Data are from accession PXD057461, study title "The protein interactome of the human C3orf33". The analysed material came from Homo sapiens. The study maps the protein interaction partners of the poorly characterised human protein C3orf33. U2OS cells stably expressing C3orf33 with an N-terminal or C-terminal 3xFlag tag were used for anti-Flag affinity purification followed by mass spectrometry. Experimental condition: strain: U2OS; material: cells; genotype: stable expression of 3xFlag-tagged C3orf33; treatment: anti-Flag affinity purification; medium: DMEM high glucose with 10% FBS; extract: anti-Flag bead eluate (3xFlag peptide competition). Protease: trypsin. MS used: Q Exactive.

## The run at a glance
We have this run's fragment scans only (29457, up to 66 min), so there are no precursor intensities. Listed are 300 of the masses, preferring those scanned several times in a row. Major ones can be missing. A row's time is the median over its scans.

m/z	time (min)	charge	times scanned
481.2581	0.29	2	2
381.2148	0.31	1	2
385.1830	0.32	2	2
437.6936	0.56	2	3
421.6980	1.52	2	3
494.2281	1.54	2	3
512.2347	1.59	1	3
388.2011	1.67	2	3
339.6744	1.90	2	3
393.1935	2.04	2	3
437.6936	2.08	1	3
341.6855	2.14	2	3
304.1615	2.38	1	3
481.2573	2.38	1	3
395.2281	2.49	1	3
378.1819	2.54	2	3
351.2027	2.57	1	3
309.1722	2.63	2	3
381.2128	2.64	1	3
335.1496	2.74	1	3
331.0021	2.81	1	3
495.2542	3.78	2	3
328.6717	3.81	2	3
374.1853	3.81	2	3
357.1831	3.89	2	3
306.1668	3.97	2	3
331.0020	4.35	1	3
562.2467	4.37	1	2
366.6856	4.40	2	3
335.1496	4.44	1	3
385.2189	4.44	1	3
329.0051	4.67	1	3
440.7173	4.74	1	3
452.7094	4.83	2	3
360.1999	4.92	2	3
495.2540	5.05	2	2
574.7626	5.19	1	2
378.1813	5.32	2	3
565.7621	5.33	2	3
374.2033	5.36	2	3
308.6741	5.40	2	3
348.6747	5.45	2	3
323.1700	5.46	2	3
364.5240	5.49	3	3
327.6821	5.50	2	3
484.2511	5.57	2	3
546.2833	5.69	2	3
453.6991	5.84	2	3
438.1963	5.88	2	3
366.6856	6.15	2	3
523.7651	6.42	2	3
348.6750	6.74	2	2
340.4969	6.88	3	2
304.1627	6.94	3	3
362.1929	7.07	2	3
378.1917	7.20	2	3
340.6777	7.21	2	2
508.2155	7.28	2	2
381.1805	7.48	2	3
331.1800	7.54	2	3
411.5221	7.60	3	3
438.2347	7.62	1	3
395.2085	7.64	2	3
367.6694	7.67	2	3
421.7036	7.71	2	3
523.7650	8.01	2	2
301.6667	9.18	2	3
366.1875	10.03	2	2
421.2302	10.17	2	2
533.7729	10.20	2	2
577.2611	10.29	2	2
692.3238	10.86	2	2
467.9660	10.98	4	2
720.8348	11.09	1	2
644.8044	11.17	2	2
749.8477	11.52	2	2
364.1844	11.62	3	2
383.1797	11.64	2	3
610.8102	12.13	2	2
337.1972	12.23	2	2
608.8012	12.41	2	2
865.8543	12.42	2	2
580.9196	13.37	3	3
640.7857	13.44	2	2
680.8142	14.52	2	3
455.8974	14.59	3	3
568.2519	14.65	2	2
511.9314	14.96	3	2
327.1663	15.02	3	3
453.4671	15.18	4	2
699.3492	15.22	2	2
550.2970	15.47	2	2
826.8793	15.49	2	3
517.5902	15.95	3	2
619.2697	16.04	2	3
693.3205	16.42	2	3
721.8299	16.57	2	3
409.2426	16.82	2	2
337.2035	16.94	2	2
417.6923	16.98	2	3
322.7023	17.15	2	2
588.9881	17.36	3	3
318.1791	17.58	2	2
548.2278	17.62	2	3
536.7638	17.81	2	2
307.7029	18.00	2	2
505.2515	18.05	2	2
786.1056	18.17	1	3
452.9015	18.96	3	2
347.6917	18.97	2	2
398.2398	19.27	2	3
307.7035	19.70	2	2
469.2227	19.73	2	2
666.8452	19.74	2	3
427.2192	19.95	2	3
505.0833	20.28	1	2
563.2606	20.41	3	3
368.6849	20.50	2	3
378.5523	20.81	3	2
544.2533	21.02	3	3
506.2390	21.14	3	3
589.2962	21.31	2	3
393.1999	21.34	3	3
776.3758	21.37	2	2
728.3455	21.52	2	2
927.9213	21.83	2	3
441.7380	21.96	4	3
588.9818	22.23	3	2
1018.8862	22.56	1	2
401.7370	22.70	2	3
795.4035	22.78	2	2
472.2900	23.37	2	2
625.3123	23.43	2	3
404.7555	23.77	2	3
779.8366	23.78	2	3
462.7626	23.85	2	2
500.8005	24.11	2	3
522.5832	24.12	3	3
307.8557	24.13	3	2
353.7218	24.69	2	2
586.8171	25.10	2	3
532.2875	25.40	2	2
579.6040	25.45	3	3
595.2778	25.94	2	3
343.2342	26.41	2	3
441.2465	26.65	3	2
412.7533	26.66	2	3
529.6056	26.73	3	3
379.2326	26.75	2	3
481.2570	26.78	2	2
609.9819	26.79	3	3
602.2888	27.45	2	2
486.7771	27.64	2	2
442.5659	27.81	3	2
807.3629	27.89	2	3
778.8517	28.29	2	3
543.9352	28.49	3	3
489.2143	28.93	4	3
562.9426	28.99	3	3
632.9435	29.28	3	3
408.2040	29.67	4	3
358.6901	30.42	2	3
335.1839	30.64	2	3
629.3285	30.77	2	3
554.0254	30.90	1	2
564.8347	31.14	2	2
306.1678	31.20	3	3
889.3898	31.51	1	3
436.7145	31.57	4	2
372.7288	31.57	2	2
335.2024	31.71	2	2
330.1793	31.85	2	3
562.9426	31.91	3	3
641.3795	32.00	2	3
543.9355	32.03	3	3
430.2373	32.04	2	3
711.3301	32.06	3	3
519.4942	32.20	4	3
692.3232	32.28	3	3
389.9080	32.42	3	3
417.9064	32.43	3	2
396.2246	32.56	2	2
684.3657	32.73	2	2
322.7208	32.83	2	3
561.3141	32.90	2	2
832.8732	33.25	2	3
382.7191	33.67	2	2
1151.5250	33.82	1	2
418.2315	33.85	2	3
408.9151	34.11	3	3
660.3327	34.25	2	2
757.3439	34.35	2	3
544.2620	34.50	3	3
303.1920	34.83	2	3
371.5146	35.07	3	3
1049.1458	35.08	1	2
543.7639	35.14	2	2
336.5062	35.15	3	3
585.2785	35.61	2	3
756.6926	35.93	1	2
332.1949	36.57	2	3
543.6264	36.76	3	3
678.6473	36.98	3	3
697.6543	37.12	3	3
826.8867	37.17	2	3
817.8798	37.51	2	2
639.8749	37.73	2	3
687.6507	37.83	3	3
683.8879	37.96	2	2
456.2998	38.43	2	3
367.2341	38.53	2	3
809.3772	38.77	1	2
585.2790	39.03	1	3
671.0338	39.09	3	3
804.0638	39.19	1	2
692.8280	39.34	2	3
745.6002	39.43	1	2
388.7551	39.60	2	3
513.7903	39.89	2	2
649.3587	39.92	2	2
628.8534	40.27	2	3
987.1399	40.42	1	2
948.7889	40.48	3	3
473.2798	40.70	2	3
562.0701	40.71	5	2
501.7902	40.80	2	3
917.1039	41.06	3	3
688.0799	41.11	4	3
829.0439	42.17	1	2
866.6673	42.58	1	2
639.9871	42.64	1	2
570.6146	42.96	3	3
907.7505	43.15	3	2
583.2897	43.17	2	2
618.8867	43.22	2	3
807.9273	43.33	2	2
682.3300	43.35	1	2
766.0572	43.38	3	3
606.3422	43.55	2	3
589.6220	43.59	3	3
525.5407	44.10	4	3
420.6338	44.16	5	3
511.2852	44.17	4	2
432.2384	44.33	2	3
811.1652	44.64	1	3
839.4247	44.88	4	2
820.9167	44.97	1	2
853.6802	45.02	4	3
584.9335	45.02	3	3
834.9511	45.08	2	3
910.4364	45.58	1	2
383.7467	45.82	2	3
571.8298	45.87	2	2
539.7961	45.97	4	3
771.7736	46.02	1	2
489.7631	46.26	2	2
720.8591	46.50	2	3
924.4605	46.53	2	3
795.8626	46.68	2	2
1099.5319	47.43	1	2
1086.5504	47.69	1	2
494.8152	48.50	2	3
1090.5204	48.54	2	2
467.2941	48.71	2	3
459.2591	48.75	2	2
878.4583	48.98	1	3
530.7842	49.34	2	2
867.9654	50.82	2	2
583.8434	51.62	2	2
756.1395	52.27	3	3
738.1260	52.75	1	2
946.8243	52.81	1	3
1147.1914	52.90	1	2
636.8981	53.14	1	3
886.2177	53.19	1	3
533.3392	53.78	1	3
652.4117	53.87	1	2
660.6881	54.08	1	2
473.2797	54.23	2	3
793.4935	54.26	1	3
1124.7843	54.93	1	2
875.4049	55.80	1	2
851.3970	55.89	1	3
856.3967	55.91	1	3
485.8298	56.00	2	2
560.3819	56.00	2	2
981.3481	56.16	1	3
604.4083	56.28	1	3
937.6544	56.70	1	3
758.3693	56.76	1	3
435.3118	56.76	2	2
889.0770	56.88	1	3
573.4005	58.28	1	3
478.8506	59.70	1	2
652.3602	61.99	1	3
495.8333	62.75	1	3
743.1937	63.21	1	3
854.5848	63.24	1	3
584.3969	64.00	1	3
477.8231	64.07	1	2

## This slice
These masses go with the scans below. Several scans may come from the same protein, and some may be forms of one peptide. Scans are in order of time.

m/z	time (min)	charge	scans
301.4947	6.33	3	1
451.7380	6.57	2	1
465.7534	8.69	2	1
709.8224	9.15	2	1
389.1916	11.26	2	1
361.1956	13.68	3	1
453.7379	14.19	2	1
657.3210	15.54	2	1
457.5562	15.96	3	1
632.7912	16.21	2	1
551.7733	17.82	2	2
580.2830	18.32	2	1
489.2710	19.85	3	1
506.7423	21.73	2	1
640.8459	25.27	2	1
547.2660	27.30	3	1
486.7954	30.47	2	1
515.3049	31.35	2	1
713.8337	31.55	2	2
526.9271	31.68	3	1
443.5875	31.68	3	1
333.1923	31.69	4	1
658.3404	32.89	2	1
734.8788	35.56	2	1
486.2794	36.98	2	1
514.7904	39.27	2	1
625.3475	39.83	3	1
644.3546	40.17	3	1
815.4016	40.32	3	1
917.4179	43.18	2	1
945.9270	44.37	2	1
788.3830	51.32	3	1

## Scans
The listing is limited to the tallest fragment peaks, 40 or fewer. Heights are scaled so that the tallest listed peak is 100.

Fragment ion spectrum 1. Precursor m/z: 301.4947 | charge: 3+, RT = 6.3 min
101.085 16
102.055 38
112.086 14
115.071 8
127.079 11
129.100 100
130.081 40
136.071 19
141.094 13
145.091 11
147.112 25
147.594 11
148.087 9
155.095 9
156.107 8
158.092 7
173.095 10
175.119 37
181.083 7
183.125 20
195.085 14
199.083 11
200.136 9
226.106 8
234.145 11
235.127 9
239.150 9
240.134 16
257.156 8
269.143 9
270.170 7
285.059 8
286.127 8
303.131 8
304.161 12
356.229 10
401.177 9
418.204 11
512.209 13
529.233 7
Peptide: KQVENER (98%)
Identified fragments:
175.119 y1
304.161 y2
418.204 y3
356.229 b3
158.092 y1-NH3
401.177 y3-NH3
529.233 y4-H2O
239.150 b2-H2O
240.134 b2-NH3
102.055 imm E
112.086 imm R-NH3

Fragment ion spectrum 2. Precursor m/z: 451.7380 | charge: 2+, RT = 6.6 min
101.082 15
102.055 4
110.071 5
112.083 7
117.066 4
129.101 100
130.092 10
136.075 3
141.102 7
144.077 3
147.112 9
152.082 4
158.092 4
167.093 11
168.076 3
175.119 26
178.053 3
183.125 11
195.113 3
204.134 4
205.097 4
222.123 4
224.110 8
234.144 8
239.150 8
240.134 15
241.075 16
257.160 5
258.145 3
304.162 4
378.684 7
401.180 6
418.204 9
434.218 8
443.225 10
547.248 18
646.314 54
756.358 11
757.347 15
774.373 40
Same neutral mass as scan 1, in a different charge state and at about the same time. Shared peaks include that scan's y1, y2 and y3.
Peptide: KQVENER (99%)
Identified fragments:
175.119 y1
304.162 y2
418.204 y3
547.248 y4
646.314 y5
774.373 y6
257.160 b2
158.092 y1-NH3
401.180 y3-NH3
756.358 y6-H2O
757.347 y6-NH3
378.684 y6-H2O²⁺
239.150 b2-H2O
240.134 b2-NH3
443.225 p-NH3²⁺
102.055 imm E

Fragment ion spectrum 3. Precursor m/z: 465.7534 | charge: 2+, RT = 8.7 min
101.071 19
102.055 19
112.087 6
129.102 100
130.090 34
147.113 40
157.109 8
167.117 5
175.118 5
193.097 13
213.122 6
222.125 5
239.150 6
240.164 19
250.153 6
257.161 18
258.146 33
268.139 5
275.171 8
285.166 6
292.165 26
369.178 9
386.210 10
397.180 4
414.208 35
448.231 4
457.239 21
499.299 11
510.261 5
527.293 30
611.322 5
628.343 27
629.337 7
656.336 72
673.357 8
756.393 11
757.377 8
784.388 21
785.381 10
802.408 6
Peptide: RQEIEQK (99%)
Identified fragments:
147.113 y1
275.171 y2
285.166 b2
414.208 b3
527.293 b4
656.336 b5
784.388 b6
129.102 y1-H2O
257.161 y2-H2O
258.146 y2-NH3
756.393 y6-H2O
757.377 y6-NH3
268.139 b2-NH3
397.180 b3-NH3
510.261 b4-NH3
386.210 a3
499.299 a4
628.343 a5
457.239 p-NH3²⁺
101.071 imm Q
102.055 imm E
112.087 imm R-NH3

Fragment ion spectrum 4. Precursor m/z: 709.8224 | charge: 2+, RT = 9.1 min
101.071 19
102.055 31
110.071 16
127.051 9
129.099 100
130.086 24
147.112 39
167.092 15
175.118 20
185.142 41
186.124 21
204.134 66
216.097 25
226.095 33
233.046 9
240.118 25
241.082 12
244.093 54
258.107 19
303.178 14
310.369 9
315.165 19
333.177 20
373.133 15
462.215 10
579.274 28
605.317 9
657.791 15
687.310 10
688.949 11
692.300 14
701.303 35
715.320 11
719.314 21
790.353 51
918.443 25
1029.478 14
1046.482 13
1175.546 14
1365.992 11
Peptide: NEEQKAEQEEGK (99%)
Identified fragments:
147.112 y1
204.134 y2
333.177 y3
462.215 y4
719.314 y6
790.353 y7
918.443 y8
1175.546 y10
244.093 b2
373.133 b3
130.086 y1-NH3
186.124 y2-H2O
315.165 y3-H2O
1029.478 y9-NH3
579.274 y10-H2O²⁺
216.097 a2
701.303 p-NH3²⁺
258.107 internal-EQ
101.071 imm Q
102.055 imm E

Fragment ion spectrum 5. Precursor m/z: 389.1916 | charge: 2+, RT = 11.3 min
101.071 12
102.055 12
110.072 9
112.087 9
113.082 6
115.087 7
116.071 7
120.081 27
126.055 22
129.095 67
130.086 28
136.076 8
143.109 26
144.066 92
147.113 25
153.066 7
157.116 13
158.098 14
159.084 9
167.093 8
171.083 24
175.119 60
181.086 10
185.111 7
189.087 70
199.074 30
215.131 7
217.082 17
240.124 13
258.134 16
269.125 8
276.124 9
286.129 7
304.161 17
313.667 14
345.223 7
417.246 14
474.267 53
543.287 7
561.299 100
Peptide: DTSGLER (99%)
Identified fragments:
175.119 y1
304.161 y2
417.246 y3
474.267 y4
561.299 y5
217.082 b2
543.287 y5-H2O
199.074 b2-H2O
189.087 a2
102.055 imm E
112.087 imm R-NH3

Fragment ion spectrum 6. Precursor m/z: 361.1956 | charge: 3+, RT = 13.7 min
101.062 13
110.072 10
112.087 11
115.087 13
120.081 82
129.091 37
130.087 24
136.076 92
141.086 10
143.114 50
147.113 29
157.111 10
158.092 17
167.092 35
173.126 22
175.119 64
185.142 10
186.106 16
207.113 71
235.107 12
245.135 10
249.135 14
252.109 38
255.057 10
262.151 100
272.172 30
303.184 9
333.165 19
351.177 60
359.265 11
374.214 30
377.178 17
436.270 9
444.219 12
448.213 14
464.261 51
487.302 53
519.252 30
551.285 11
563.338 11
Peptide: H[Carbamidomethyl]GVIVAADSR (55%); alternatively [Carbamidomethyl]-HGVIVAADSR (20%)
The site of the modification is ambiguous.
Identified fragments for the first candidate:
175.119 y1
262.151 y2
377.178 y3
448.213 y4
519.252 y5
252.109 b2
351.177 b3
464.261 b4
158.092 y1-NH3
333.165 b3-H2O
167.092 a1
436.270 a4
110.072 imm H
112.087 imm R-NH3

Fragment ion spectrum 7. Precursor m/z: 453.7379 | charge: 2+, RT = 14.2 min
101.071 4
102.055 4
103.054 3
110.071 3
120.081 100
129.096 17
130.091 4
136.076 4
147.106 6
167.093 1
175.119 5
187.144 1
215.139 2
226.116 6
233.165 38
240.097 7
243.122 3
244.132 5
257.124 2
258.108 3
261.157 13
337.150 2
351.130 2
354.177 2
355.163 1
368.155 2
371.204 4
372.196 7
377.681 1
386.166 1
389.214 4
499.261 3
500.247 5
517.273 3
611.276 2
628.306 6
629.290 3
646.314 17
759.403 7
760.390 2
Peptide: FLEQQNK (85%)
Identified fragments:
389.214 y3
517.273 y4
759.403 y6
261.157 b2
646.314 b5
244.132 y2-NH3
499.261 y4-H2O
371.204 y6-H2O²⁺
372.196 b3-H2O
500.247 b4-H2O
628.306 b5-H2O
629.290 b5-NH3
233.165 a2
240.097 internal-EQ-H2O
257.124 internal-QQ
258.108 internal-EQ
368.155 internal-EQQ-H2O
386.166 internal-EQQ
101.071 imm Q
102.055 imm E
120.081 imm F

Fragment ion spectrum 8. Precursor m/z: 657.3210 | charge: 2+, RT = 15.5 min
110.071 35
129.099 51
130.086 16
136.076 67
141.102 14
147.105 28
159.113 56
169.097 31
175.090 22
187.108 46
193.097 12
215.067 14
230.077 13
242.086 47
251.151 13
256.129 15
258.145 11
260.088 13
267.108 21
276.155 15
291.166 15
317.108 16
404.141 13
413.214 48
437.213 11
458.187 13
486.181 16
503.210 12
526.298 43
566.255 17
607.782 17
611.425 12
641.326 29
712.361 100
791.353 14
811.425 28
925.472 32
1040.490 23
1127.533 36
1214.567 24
Peptide: VSSDNVADLHEK (99%)
Identified fragments:
276.155 y2
413.214 y3
526.298 y4
641.326 y5
712.361 y6
811.425 y7
925.472 y8
1040.490 y9
1127.533 y10
1214.567 y11
607.782 y11²⁺
187.108 b2
503.210 b5
130.086 y1-NH3
258.145 y2-H2O
169.097 b2-H2O
256.129 b3-H2O
486.181 b5-NH3
159.113 a2
230.077 internal-DN
251.151 internal-LH
267.108 internal-HE
317.108 internal-SDN
404.141 internal-SSDN
437.213 internal-ADLH
110.071 imm H

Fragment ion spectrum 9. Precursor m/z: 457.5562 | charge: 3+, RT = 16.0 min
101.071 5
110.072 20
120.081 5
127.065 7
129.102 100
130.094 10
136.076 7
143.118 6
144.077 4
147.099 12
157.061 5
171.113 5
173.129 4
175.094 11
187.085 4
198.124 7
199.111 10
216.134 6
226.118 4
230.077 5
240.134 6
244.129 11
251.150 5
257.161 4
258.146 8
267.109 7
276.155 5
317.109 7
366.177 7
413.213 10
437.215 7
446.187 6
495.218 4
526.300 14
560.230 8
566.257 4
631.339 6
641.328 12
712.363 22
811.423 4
Relative to scan 8, the neutral mass is about 57.02 Da heavier. The peaks in common include that scan's y2, y3, y4, y5, y6 and y7. Moved by the same mass: that scan's b2 to 244.129, b5 to 560.230.
Peptide: [Carbamidomethyl]-VSSDNVADLHEK (70%)
Identified fragments:
276.155 y2
413.213 y3
526.300 y4
641.328 y5
712.363 y6
811.423 y7
244.129 b2
446.187 b4
560.230 b5
258.146 y2-H2O
226.118 b2-H2O
129.102 a1
216.134 a2
143.118 internal-VA-CO
171.113 internal-VA
230.077 internal-DN
251.150 internal-LH
267.109 internal-HE
317.109 internal-SDN
366.177 internal-DLH
437.215 internal-ADLH
495.218 internal-DLHE
110.072 imm H

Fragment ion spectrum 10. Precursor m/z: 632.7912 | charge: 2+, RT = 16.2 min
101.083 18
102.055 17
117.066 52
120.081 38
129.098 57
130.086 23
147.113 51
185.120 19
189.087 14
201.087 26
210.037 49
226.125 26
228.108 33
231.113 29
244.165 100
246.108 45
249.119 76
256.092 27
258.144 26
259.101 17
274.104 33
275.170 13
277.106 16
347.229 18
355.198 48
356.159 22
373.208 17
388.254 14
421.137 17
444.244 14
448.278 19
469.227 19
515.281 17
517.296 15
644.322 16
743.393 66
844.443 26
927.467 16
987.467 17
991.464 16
Peptide: [Carbamidomethyl]-SEM[Oxidation]TPEELQK (65%); alternatively SE[Carbamidomethyl]M[Oxidation]TPEELQK (10%)
The site of the modification is ambiguous.
Identified fragments for the first candidate:
147.113 y1
275.170 y2
388.254 y3
517.296 y4
743.393 y6
844.443 y7
991.464 y8
274.104 b2
421.137 b3
130.086 y1-NH3
258.144 y2-NH3
256.092 b2-H2O
117.066 a1
246.108 a2
469.227 internal-PEEL
102.055 imm E

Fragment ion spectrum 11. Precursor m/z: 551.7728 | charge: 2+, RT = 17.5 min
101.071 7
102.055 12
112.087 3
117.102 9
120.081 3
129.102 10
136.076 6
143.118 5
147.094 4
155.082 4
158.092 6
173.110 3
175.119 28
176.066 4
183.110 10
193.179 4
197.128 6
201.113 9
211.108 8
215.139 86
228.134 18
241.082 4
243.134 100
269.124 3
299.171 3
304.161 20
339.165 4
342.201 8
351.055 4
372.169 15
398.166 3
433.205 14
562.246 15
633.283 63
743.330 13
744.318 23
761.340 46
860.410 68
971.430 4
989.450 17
Peptide: LEVQAEEER (99%)
Identified fragments:
175.119 y1
304.161 y2
433.205 y3
562.246 y4
633.283 y5
761.340 y6
860.410 y7
989.450 y8
243.134 b2
342.201 b3
158.092 y1-NH3
743.330 y6-H2O
744.318 y6-NH3
372.169 y6-H2O²⁺
215.139 a2
228.134 internal-VQ
299.171 internal-VQA
101.071 imm Q
102.055 imm E
112.087 imm R-NH3

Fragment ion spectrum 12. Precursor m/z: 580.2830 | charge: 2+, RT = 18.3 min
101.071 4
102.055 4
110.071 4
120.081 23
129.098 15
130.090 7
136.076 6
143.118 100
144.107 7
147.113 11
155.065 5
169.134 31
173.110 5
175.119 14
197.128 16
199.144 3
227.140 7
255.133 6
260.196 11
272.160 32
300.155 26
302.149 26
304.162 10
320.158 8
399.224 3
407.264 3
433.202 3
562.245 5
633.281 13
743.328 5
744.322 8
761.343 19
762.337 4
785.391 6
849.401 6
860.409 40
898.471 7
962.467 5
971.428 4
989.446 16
Compared with scan 11, this peptide measures about 57.02 Da heavier. Shared peaks include scan 11's y1, y2, y3, y4, y5, y6, y7 and y8. Shifted by that mass: scan 11's b2 to 300.155, b3 to 399.224.
Peptide: [Carbamidomethyl]-LEVQAEEER (80%)
Identified fragments:
175.119 y1
304.162 y2
433.202 y3
562.245 y4
633.281 y5
761.343 y6
860.409 y7
989.446 y8
300.155 b2
399.224 b3
743.328 y6-H2O
744.322 y6-NH3
971.428 y8-H2O
143.118 a1
272.160 a2
101.071 imm Q
102.055 imm E

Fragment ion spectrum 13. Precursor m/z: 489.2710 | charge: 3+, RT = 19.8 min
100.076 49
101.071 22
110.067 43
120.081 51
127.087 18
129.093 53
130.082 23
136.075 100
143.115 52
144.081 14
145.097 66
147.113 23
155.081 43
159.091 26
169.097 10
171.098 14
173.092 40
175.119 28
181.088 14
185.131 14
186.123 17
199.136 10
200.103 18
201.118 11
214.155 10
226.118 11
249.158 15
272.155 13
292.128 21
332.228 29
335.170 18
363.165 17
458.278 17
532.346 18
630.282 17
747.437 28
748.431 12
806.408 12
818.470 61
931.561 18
Peptide: ATAGAYIASQTVK[Carbamidomethyl]K (85%); alternatively ATAGAYIASQTVKK[Carbamidomethyl] (5%)
The site of the modification is ambiguous.
Identified fragments for the first candidate:
147.113 y1
332.228 y2
532.346 y4
747.437 y6
818.470 y7
931.561 y8
173.092 b2
806.408 b9
155.081 b2-H2O
226.118 b3-H2O
145.097 a2
200.103 internal-AGA
292.128 internal-GAY
363.165 internal-AGAY
101.071 imm Q
136.075 imm Y

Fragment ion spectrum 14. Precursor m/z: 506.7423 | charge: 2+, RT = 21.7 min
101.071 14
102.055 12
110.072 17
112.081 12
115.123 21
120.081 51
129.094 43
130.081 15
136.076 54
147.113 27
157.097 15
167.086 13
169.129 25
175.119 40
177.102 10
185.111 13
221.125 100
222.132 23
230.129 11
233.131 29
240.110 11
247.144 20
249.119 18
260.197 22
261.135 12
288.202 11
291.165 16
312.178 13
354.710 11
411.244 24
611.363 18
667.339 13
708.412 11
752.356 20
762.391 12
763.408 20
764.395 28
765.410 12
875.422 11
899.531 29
Peptide: M[Oxidation]LANFESGK (65%); alternatively M[Oxidation]TPSYEIR (20%)
More than one sequence is compatible with the scan.
Identified fragments for the first candidate:
147.113 y1
291.165 y3
752.356 y7
233.131 a2
102.055 imm E
120.081 imm F

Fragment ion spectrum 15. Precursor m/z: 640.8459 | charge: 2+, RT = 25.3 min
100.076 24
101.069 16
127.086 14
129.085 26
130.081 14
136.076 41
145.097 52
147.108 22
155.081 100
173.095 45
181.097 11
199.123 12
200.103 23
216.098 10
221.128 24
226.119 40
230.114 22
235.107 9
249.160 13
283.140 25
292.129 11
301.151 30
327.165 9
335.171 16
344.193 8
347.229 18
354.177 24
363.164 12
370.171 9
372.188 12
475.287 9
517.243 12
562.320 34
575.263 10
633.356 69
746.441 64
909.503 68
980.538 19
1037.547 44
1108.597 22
Compared with scan 13, this peptide measures about 185.11 Da lighter. Shifted by that mass: scan 13's y4 to 347.229 (y3 here), y6 to 562.320 (y5 here), y7 to 633.356 (y6 here), y8 to 746.441 (y7 here).
Peptide: ATAGAYIASQTVK (99%)
Identified fragments:
347.229 y3
475.287 y4
562.320 y5
633.356 y6
746.441 y7
909.503 y8
980.538 y9
1108.597 y11
301.151 b4
372.188 b5
155.081 b2-H2O
226.119 b3-H2O
283.140 b4-H2O
354.177 b5-H2O
517.243 b6-H2O
145.097 a2
344.193 a5
200.103 internal-AGA
216.098 internal-SQ
230.114 internal-QT
235.107 internal-AY
292.129 internal-GAY
363.164 internal-AGAY
136.076 imm Y

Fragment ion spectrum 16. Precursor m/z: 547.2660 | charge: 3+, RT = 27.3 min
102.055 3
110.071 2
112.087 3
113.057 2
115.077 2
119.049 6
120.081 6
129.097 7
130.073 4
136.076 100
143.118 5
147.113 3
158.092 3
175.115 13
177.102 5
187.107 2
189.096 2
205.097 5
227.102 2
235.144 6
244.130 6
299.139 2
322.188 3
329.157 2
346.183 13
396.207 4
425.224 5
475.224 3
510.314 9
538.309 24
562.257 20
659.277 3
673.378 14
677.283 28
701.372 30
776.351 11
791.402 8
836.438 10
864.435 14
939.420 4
Peptide: [Carbamidomethyl]-RGPGLYYVDSEGNR (70%)
Identified fragments:
346.183 y3
475.224 y4
562.257 y5
677.283 y6
776.351 y7
939.420 y8
425.224 b4
538.309 b5
701.372 b6
864.435 b7
158.092 y1-NH3
329.157 y3-NH3
659.277 y6-H2O
510.314 a5
673.378 a6
836.438 a7
102.055 imm E
112.087 imm R-NH3
136.076 imm Y

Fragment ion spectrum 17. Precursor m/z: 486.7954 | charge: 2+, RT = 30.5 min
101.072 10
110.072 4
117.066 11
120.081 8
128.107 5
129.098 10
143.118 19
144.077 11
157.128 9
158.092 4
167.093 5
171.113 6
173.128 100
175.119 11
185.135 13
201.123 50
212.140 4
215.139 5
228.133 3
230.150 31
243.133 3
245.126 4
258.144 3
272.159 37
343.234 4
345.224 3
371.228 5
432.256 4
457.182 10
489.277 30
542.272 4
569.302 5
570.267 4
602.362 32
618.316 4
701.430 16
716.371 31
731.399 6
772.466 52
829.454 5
Peptide: TVAVIGGISR (99%)
Identified fragments:
175.119 y1
432.256 y4
489.277 y5
602.362 y6
701.430 y7
772.466 y8
201.123 b2
272.159 b3
371.228 b4
158.092 y1-NH3
245.126 y2-NH3
173.128 a2
343.234 a4
143.118 internal-VA-CO
171.113 internal-VA
228.133 internal-IGG
258.144 internal-GIS

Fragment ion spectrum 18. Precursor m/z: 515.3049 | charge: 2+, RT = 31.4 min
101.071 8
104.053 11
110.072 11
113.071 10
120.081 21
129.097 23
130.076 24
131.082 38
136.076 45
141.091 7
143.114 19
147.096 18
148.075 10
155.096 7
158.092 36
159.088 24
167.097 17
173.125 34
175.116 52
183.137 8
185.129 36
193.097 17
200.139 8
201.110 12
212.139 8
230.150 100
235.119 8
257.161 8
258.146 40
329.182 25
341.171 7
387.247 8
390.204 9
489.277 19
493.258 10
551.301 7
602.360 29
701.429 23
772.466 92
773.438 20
Peptide: [Carbamidomethyl]-TVAVIGGISR (40%)
Identified fragments:
175.116 y1
489.277 y5
602.360 y6
701.429 y7
772.466 y8
258.146 b2
329.182 b3
158.092 y1-NH3
131.082 a1
230.150 a2

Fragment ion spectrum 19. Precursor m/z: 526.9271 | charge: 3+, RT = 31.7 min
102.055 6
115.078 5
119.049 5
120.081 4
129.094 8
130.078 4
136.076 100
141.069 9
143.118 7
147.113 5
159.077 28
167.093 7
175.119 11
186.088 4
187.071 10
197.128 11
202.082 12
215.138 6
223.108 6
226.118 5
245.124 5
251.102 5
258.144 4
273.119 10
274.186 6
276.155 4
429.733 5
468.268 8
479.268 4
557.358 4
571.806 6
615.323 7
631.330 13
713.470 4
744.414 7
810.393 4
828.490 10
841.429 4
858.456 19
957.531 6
Peptide: DAYSGGAVNLYH[Carbamidomethyl]VR (90%)
Identified fragments:
175.119 y1
274.186 y2
468.268 y3
631.330 y4
744.414 y5
858.456 y6
429.733 y6²⁺
957.531 y7
479.268 y7²⁺
571.806 y10²⁺
615.323 y11²⁺
187.071 b2
841.429 y6-NH3
159.077 a2
186.088 internal-GGA
202.082 internal-SGG
223.108 internal-YS-CO
251.102 internal-YS
273.119 internal-SGGA
136.076 imm Y

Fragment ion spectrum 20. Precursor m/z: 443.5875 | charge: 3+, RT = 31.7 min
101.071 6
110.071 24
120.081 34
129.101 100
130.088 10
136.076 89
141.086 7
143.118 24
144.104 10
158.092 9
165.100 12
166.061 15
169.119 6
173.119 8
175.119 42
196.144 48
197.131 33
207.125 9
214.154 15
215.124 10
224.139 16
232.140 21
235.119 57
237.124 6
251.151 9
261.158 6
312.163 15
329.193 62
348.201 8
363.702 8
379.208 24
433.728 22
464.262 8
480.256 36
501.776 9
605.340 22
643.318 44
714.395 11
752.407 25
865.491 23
Peptide: TKPHLFYIPGR (99%)
Identified fragments:
175.119 y1
232.140 y2
329.193 y3
165.100 y3²⁺
605.340 y5
752.407 y6
865.491 y7
501.776 y8²⁺
464.262 b4
158.092 y1-NH3
312.163 y3-NH3
207.125 internal-PH-CO
235.119 internal-PH
251.151 internal-HL
261.158 internal-LF
348.201 internal-PHL
110.071 imm H
120.081 imm F
136.076 imm Y

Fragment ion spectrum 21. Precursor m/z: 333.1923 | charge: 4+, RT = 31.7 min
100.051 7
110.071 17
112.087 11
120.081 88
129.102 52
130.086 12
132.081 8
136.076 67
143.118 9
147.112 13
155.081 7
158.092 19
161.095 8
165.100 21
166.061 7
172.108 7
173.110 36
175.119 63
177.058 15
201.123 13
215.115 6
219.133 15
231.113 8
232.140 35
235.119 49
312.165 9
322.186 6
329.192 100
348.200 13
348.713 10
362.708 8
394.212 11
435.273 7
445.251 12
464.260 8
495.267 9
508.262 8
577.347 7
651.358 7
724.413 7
Peptide: TKPHLFYIPGR selected as M+1 (99%)
Identified fragments:
175.119 y1
232.140 y2
329.192 y3
165.100 y3²⁺
464.260 b4
577.347 b5
724.413 b6
362.708 b6²⁺
158.092 y1-NH3
215.115 y2-NH3
312.165 y3-NH3
155.081 internal-PG
235.119 internal-PH
348.200 internal-PHL
495.267 internal-PHLF
110.071 imm H
112.087 imm R-NH3
120.081 imm F
136.076 imm Y

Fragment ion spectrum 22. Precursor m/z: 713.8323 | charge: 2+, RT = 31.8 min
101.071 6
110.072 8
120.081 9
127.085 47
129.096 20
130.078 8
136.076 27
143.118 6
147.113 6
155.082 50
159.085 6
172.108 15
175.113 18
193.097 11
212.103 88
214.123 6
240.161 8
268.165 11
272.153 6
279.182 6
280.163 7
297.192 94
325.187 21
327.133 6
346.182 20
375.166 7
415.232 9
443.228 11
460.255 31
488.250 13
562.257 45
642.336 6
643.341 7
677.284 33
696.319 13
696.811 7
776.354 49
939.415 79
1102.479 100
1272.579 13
Peptide: GPGLYYVDSEGNR (99%)
Identified fragments:
346.182 y3
562.257 y5
677.284 y6
776.354 y7
939.415 y8
1102.479 y9
1272.579 y11
155.082 b2
212.103 b3
325.187 b4
488.250 b5
127.085 a2
297.192 a4
460.255 a5
268.165 internal-PGL
327.133 internal-YY
136.076 imm Y

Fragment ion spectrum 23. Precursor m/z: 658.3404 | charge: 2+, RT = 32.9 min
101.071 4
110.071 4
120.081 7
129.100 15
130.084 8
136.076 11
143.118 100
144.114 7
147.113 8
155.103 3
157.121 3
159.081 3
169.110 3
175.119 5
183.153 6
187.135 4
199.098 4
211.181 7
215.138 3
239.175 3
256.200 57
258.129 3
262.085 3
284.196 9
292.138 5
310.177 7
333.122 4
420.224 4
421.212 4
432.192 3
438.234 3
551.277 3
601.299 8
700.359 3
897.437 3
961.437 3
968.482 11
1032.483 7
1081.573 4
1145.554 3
Peptide: [Carbamidomethyl]-LLANM[Oxidation]VYQYK (90%)
Identified fragments:
147.113 y1
310.177 y2
438.234 y3
601.299 y4
700.359 y5
961.437 y7
1032.483 y8
1145.554 y9
284.196 b2
130.084 y1-NH3
420.224 y3-H2O
421.212 y3-NH3
968.482 y8-CH4SO
1081.573 y9-CH4SO
143.118 a1
256.200 a2
262.085 internal-NM[Oxidation]
333.122 internal-ANM[Oxidation]
432.192 internal-ANM[Oxidation]V
101.071 imm Q
136.076 imm Y

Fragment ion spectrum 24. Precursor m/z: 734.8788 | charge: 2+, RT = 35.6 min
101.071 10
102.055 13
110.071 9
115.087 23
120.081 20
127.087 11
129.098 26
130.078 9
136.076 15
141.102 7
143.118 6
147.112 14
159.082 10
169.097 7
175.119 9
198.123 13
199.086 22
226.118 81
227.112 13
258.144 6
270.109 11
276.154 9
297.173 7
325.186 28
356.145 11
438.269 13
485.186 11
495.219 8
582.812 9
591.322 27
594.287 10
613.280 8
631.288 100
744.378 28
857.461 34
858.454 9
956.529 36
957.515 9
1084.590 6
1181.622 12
Peptide: ESAPQVLLPEEEK (99%)
Identified fragments:
147.112 y1
276.154 y2
631.288 y5
744.378 y6
857.461 y7
956.529 y8
1084.590 y9
1181.622 y10
591.322 y10²⁺
258.144 y2-H2O
613.280 y5-H2O
582.812 y10-NH3²⁺
270.109 b3-H2O
495.219 b5-H2O
594.287 b6-H2O
102.055 a1
141.102 internal-AP-CO
169.097 internal-AP
198.123 internal-PQ-CO
226.118 internal-PQ
325.186 internal-PQV
356.145 internal-PEE
438.269 internal-PQVL
485.186 internal-PEEE
101.071 imm Q

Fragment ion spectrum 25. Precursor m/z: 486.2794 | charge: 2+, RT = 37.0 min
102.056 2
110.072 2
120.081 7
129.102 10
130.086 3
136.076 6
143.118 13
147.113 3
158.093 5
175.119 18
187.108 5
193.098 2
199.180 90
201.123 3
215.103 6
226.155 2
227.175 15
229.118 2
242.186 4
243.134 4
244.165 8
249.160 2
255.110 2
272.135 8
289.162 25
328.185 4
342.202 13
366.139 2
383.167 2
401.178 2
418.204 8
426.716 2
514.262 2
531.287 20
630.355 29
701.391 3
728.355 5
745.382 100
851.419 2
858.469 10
Peptide: LIDVLENR (99%)
Identified fragments:
175.119 y1
289.162 y2
418.204 y3
531.287 y4
630.355 y5
745.382 y6
858.469 y7
227.175 b2
342.202 b3
158.093 y1-NH3
272.135 y2-NH3
401.178 y3-NH3
514.262 y4-NH3
728.355 y6-NH3
199.180 a2
187.108 internal-DV-CO
201.123 internal-ID-CO
215.103 internal-DV
229.118 internal-ID
243.134 internal-LE
328.185 internal-IDV
102.056 imm E

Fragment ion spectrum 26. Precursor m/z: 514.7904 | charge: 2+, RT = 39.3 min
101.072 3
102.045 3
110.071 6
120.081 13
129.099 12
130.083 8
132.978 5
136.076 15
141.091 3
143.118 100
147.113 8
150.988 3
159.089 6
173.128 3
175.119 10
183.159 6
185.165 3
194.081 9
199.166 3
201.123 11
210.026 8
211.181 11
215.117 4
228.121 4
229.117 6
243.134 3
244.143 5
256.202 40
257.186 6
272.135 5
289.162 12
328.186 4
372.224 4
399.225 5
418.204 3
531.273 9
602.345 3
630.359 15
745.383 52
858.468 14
Against scan 25, this peptide measures about 57.02 Da heavier. The peaks in common include that scan's y1, y2, y3, y5, y6 and y7. Moved by the same mass: that scan's b3 to 399.225.
Peptide: [Carbamidomethyl]-LIDVLENR (90%)
Identified fragments:
175.119 y1
289.162 y2
418.204 y3
630.359 y5
745.383 y6
858.468 y7
399.225 b3
272.135 y2-NH3
143.118 a1
256.202 a2
201.123 internal-ID-CO
229.117 internal-ID
243.134 internal-LE
328.186 internal-IDV

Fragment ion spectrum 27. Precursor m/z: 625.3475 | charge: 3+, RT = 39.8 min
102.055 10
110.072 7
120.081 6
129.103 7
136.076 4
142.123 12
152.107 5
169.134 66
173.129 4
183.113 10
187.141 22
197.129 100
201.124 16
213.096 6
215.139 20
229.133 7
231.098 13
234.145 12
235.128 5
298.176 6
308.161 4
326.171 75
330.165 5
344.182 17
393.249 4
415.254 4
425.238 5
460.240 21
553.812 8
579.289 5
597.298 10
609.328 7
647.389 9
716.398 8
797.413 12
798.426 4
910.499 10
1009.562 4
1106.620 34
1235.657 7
Peptide: LTEVPVEPVLTVHPESK (99%)
Identified fragments:
234.145 y2
460.240 y4
597.298 y5
797.413 y7
910.499 y8
1009.562 y9
1106.620 y10
553.812 y10²⁺
1235.657 y11
716.398 y13²⁺
215.139 b2
344.182 b3
129.103 y1-H2O
579.289 y5-H2O
609.328 y11-H2O²⁺
197.129 b2-H2O
326.171 b3-H2O
425.238 b4-H2O
187.141 a2
173.129 internal-TV-CO
183.113 internal-TV-H2O
201.124 internal-TV
231.098 internal-TE
330.165 internal-TEV
647.389 internal-PVLTVH
102.055 imm E
110.072 imm H

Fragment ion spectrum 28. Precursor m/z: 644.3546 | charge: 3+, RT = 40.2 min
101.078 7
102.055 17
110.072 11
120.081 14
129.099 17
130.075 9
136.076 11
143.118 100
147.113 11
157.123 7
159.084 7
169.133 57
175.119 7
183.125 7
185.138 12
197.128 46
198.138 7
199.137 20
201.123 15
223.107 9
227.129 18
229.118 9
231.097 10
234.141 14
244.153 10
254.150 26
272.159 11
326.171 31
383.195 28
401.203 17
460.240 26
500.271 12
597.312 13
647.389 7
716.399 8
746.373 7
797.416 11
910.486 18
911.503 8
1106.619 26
Against scan 27, this peptide measures about 57.02 Da heavier. Shared peaks include that scan's y2, y4, y7, y8, y10 and y13²⁺. Shifted by that mass: scan 27's b2 to 272.159, b3 to 401.203.
Peptide: [Carbamidomethyl]-LTEVPVEPVLTVHPESK (70%)
Identified fragments:
147.113 y1
234.141 y2
460.240 y4
797.416 y7
910.486 y8
1106.619 y10
716.399 y13²⁺
272.159 b2
401.203 b3
500.271 b4
597.312 b5
254.150 b2-H2O
383.195 b3-H2O
143.118 a1
169.133 internal-VP-CO
197.128 internal-VP
201.123 internal-TV
229.118 internal-EV
231.097 internal-TE
326.171 internal-EVP
647.389 internal-PVLTVH
102.055 imm E
110.072 imm H

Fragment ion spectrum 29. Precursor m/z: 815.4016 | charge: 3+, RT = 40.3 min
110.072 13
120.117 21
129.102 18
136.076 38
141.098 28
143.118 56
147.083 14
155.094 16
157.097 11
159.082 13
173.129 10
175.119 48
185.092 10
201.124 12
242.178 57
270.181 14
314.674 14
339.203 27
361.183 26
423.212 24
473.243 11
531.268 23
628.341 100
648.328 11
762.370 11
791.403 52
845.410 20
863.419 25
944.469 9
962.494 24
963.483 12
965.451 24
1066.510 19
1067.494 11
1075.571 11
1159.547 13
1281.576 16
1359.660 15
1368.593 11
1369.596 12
Peptide: no peptide assigned

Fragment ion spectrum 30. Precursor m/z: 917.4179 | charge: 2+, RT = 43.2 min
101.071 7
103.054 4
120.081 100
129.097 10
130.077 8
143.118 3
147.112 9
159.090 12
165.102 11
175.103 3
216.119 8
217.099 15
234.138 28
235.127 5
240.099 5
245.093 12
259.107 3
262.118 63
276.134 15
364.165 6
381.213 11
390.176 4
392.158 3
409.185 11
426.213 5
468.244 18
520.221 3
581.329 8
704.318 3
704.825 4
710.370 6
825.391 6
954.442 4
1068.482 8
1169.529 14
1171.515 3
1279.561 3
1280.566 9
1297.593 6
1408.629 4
Peptide: FNFQQTNEDELSFSK (99%)
Identified fragments:
147.112 y1
381.213 y3
468.244 y4
581.329 y5
710.370 y6
825.391 y7
954.442 y8
1068.482 y9
1169.529 y10
1297.593 y11
262.118 b2
409.185 b3
1280.566 y11-NH3
1408.629 y12-NH3
704.318 y12-H2O²⁺
245.093 b2-NH3
392.158 b3-NH3
520.221 b4-NH3
276.134 internal-FQ
390.176 internal-NFQ
101.071 imm Q
120.081 imm F
704.825 y12-H2O²⁺ isotope

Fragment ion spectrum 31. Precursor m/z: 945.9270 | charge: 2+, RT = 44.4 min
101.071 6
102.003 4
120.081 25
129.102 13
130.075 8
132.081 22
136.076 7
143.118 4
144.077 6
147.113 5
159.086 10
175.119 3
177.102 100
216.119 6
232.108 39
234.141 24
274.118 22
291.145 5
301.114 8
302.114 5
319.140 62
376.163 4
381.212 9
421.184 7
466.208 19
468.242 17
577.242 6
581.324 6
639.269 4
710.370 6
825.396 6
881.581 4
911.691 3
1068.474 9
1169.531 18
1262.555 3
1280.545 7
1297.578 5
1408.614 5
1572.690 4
Relative to scan 30, the neutral mass is about 57.02 Da heavier. Recurring here: scan 30's y3, y4, y5, y6, y7, y9, y10 and y11. Shifted by that mass: that scan's b2 to 319.140, b3 to 466.208.
Peptide: [Carbamidomethyl]-FNFQQTNEDELSFSK (50%)
Identified fragments:
147.113 y1
234.141 y2
381.212 y3
468.242 y4
581.324 y5
710.370 y6
825.396 y7
1068.474 y9
1169.531 y10
1297.578 y11
1572.690 y13
319.140 b2
466.208 b3
129.102 y1-H2O
1280.545 y11-NH3
1408.614 y12-NH3
302.114 b2-NH3
577.242 b4-NH3
177.102 a1
291.145 a2
101.071 imm Q
120.081 imm F

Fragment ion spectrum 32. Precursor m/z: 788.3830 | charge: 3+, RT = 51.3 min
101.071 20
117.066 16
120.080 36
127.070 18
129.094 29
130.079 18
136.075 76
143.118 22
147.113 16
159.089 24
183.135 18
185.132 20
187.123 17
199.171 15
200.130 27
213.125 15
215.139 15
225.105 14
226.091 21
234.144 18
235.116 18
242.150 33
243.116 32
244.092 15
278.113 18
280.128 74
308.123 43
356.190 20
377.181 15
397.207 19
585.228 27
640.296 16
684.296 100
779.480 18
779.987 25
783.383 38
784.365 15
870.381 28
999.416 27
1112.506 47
Peptide: [Carbamidomethyl]-SYYNVVLQNILETENEYSK (70%)
Identified fragments:
147.113 y1
234.144 y2
397.207 y3
640.296 y5
870.381 y7
999.416 y8
1112.506 y9
308.123 b2
585.228 b4
684.296 b5
117.066 a1
280.128 a2
242.150 internal-LQ
244.092 internal-EN
278.113 internal-YN
356.190 internal-LQN
377.181 internal-YNV
101.071 imm Q
136.075 imm Y

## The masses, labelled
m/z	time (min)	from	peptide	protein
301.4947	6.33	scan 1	KQVENER	PNN
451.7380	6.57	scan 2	KQVENER	PNN
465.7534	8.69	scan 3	RQEIEQK	PNN
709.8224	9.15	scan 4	NEEQKAEQEEGK	PNN
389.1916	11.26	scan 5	DTSGLER	PNN
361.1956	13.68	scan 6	H[Carbamidomethyl]GVIVAADSR (uncertain)	PSMB5, if the peptide is right
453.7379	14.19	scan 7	FLEQQNK	-
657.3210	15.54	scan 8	VSSDNVADLHEK	PSMB5
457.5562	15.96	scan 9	[Carbamidomethyl]-VSSDNVADLHEK (uncertain)	PSMB5, if the peptide is right
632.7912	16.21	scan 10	[Carbamidomethyl]-SEM[Oxidation]TPEELQK (uncertain)	SNRPD2, if the peptide is right
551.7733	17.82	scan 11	LEVQAEEER	PNN
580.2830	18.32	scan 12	[Carbamidomethyl]-LEVQAEEER (uncertain)	PNN, if the peptide is right
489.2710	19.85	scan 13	ATAGAYIASQTVK[Carbamidomethyl]K (site uncertain)	PSMB5
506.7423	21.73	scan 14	M[Oxidation]LANFESGK (uncertain)	DDX23, if the peptide is right
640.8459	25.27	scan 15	ATAGAYIASQTVK	PSMB5
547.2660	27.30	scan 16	[Carbamidomethyl]-RGPGLYYVDSEGNR (uncertain)	PSMB5, if the peptide is right
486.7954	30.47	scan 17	TVAVIGGISR	DDX23
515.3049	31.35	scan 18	[Carbamidomethyl]-TVAVIGGISR (only a guess)	DDX23, if the peptide is right
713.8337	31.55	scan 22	GPGLYYVDSEGNR	PSMB5
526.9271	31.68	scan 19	DAYSGGAVNLYH[Carbamidomethyl]VR	PSMB5
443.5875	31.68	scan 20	TKPHLFYIPGR	PNN
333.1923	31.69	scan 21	TKPHLFYIPGR selected as M+1	PNN
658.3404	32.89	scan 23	[Carbamidomethyl]-LLANM[Oxidation]VYQYK	PSMB5
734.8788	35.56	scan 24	ESAPQVLLPEEEK	ARHGEF7 (or a close relative)
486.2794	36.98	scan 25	LIDVLENR	DDX23
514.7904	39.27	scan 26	[Carbamidomethyl]-LIDVLENR	DDX23
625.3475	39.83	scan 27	LTEVPVEPVLTVHPESK	PNN
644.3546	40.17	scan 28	[Carbamidomethyl]-LTEVPVEPVLTVHPESK (uncertain)	PNN, if the peptide is right
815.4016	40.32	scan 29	not assigned	-
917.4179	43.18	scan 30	FNFQQTNEDELSFSK	ARHGEF7 (or a close relative)
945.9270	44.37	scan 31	[Carbamidomethyl]-FNFQQTNEDELSFSK (uncertain)	ARHGEF7 (or a close relative), if the peptide is right
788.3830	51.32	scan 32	[Carbamidomethyl]-SYYNVVLQNILETENEYSK (uncertain)	ARHGEF7 (or a close relative), if the peptide is right

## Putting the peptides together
- Scans 1, 2, 3, 4, 5, 11, 20, 21 and 27: 7 peptides of Pinin (PNN, Q9H307). These scans cover residues 170-192, 237-247, 300-311, 537-553 and 656-662 of its 717 residues. Scans 12 and 28 may belong here too.
- Scans 8, 13, 15, 19, 22 and 23: 6 peptides of Proteasome subunit beta type-5 (PSMB5, P28074). These scans cover residues 79-92, 141-150, 167-179, 226-239 and 246-257 of its 263 residues. Scans 6, 9 and 16 may belong here too.
- Scans 17, 25 and 26: 2 peptides of Probable ATP-dependent RNA helicase DDX23 (DDX23, Q9BUQ8). These scans cover residues 499-508 and 529-536 of its 820 residues. Scans 14 and 18 may belong here too.
- Scans 24 and 30: 2 peptides of Isoform 1 of Rho guanine nucleotide exchange factor 7 (ARHGEF7, Q14155-1). These scans cover residues 15-29 and 559-571 of its 646 residues. Each could also come from a close relative. Scans 31 and 32 may belong here too.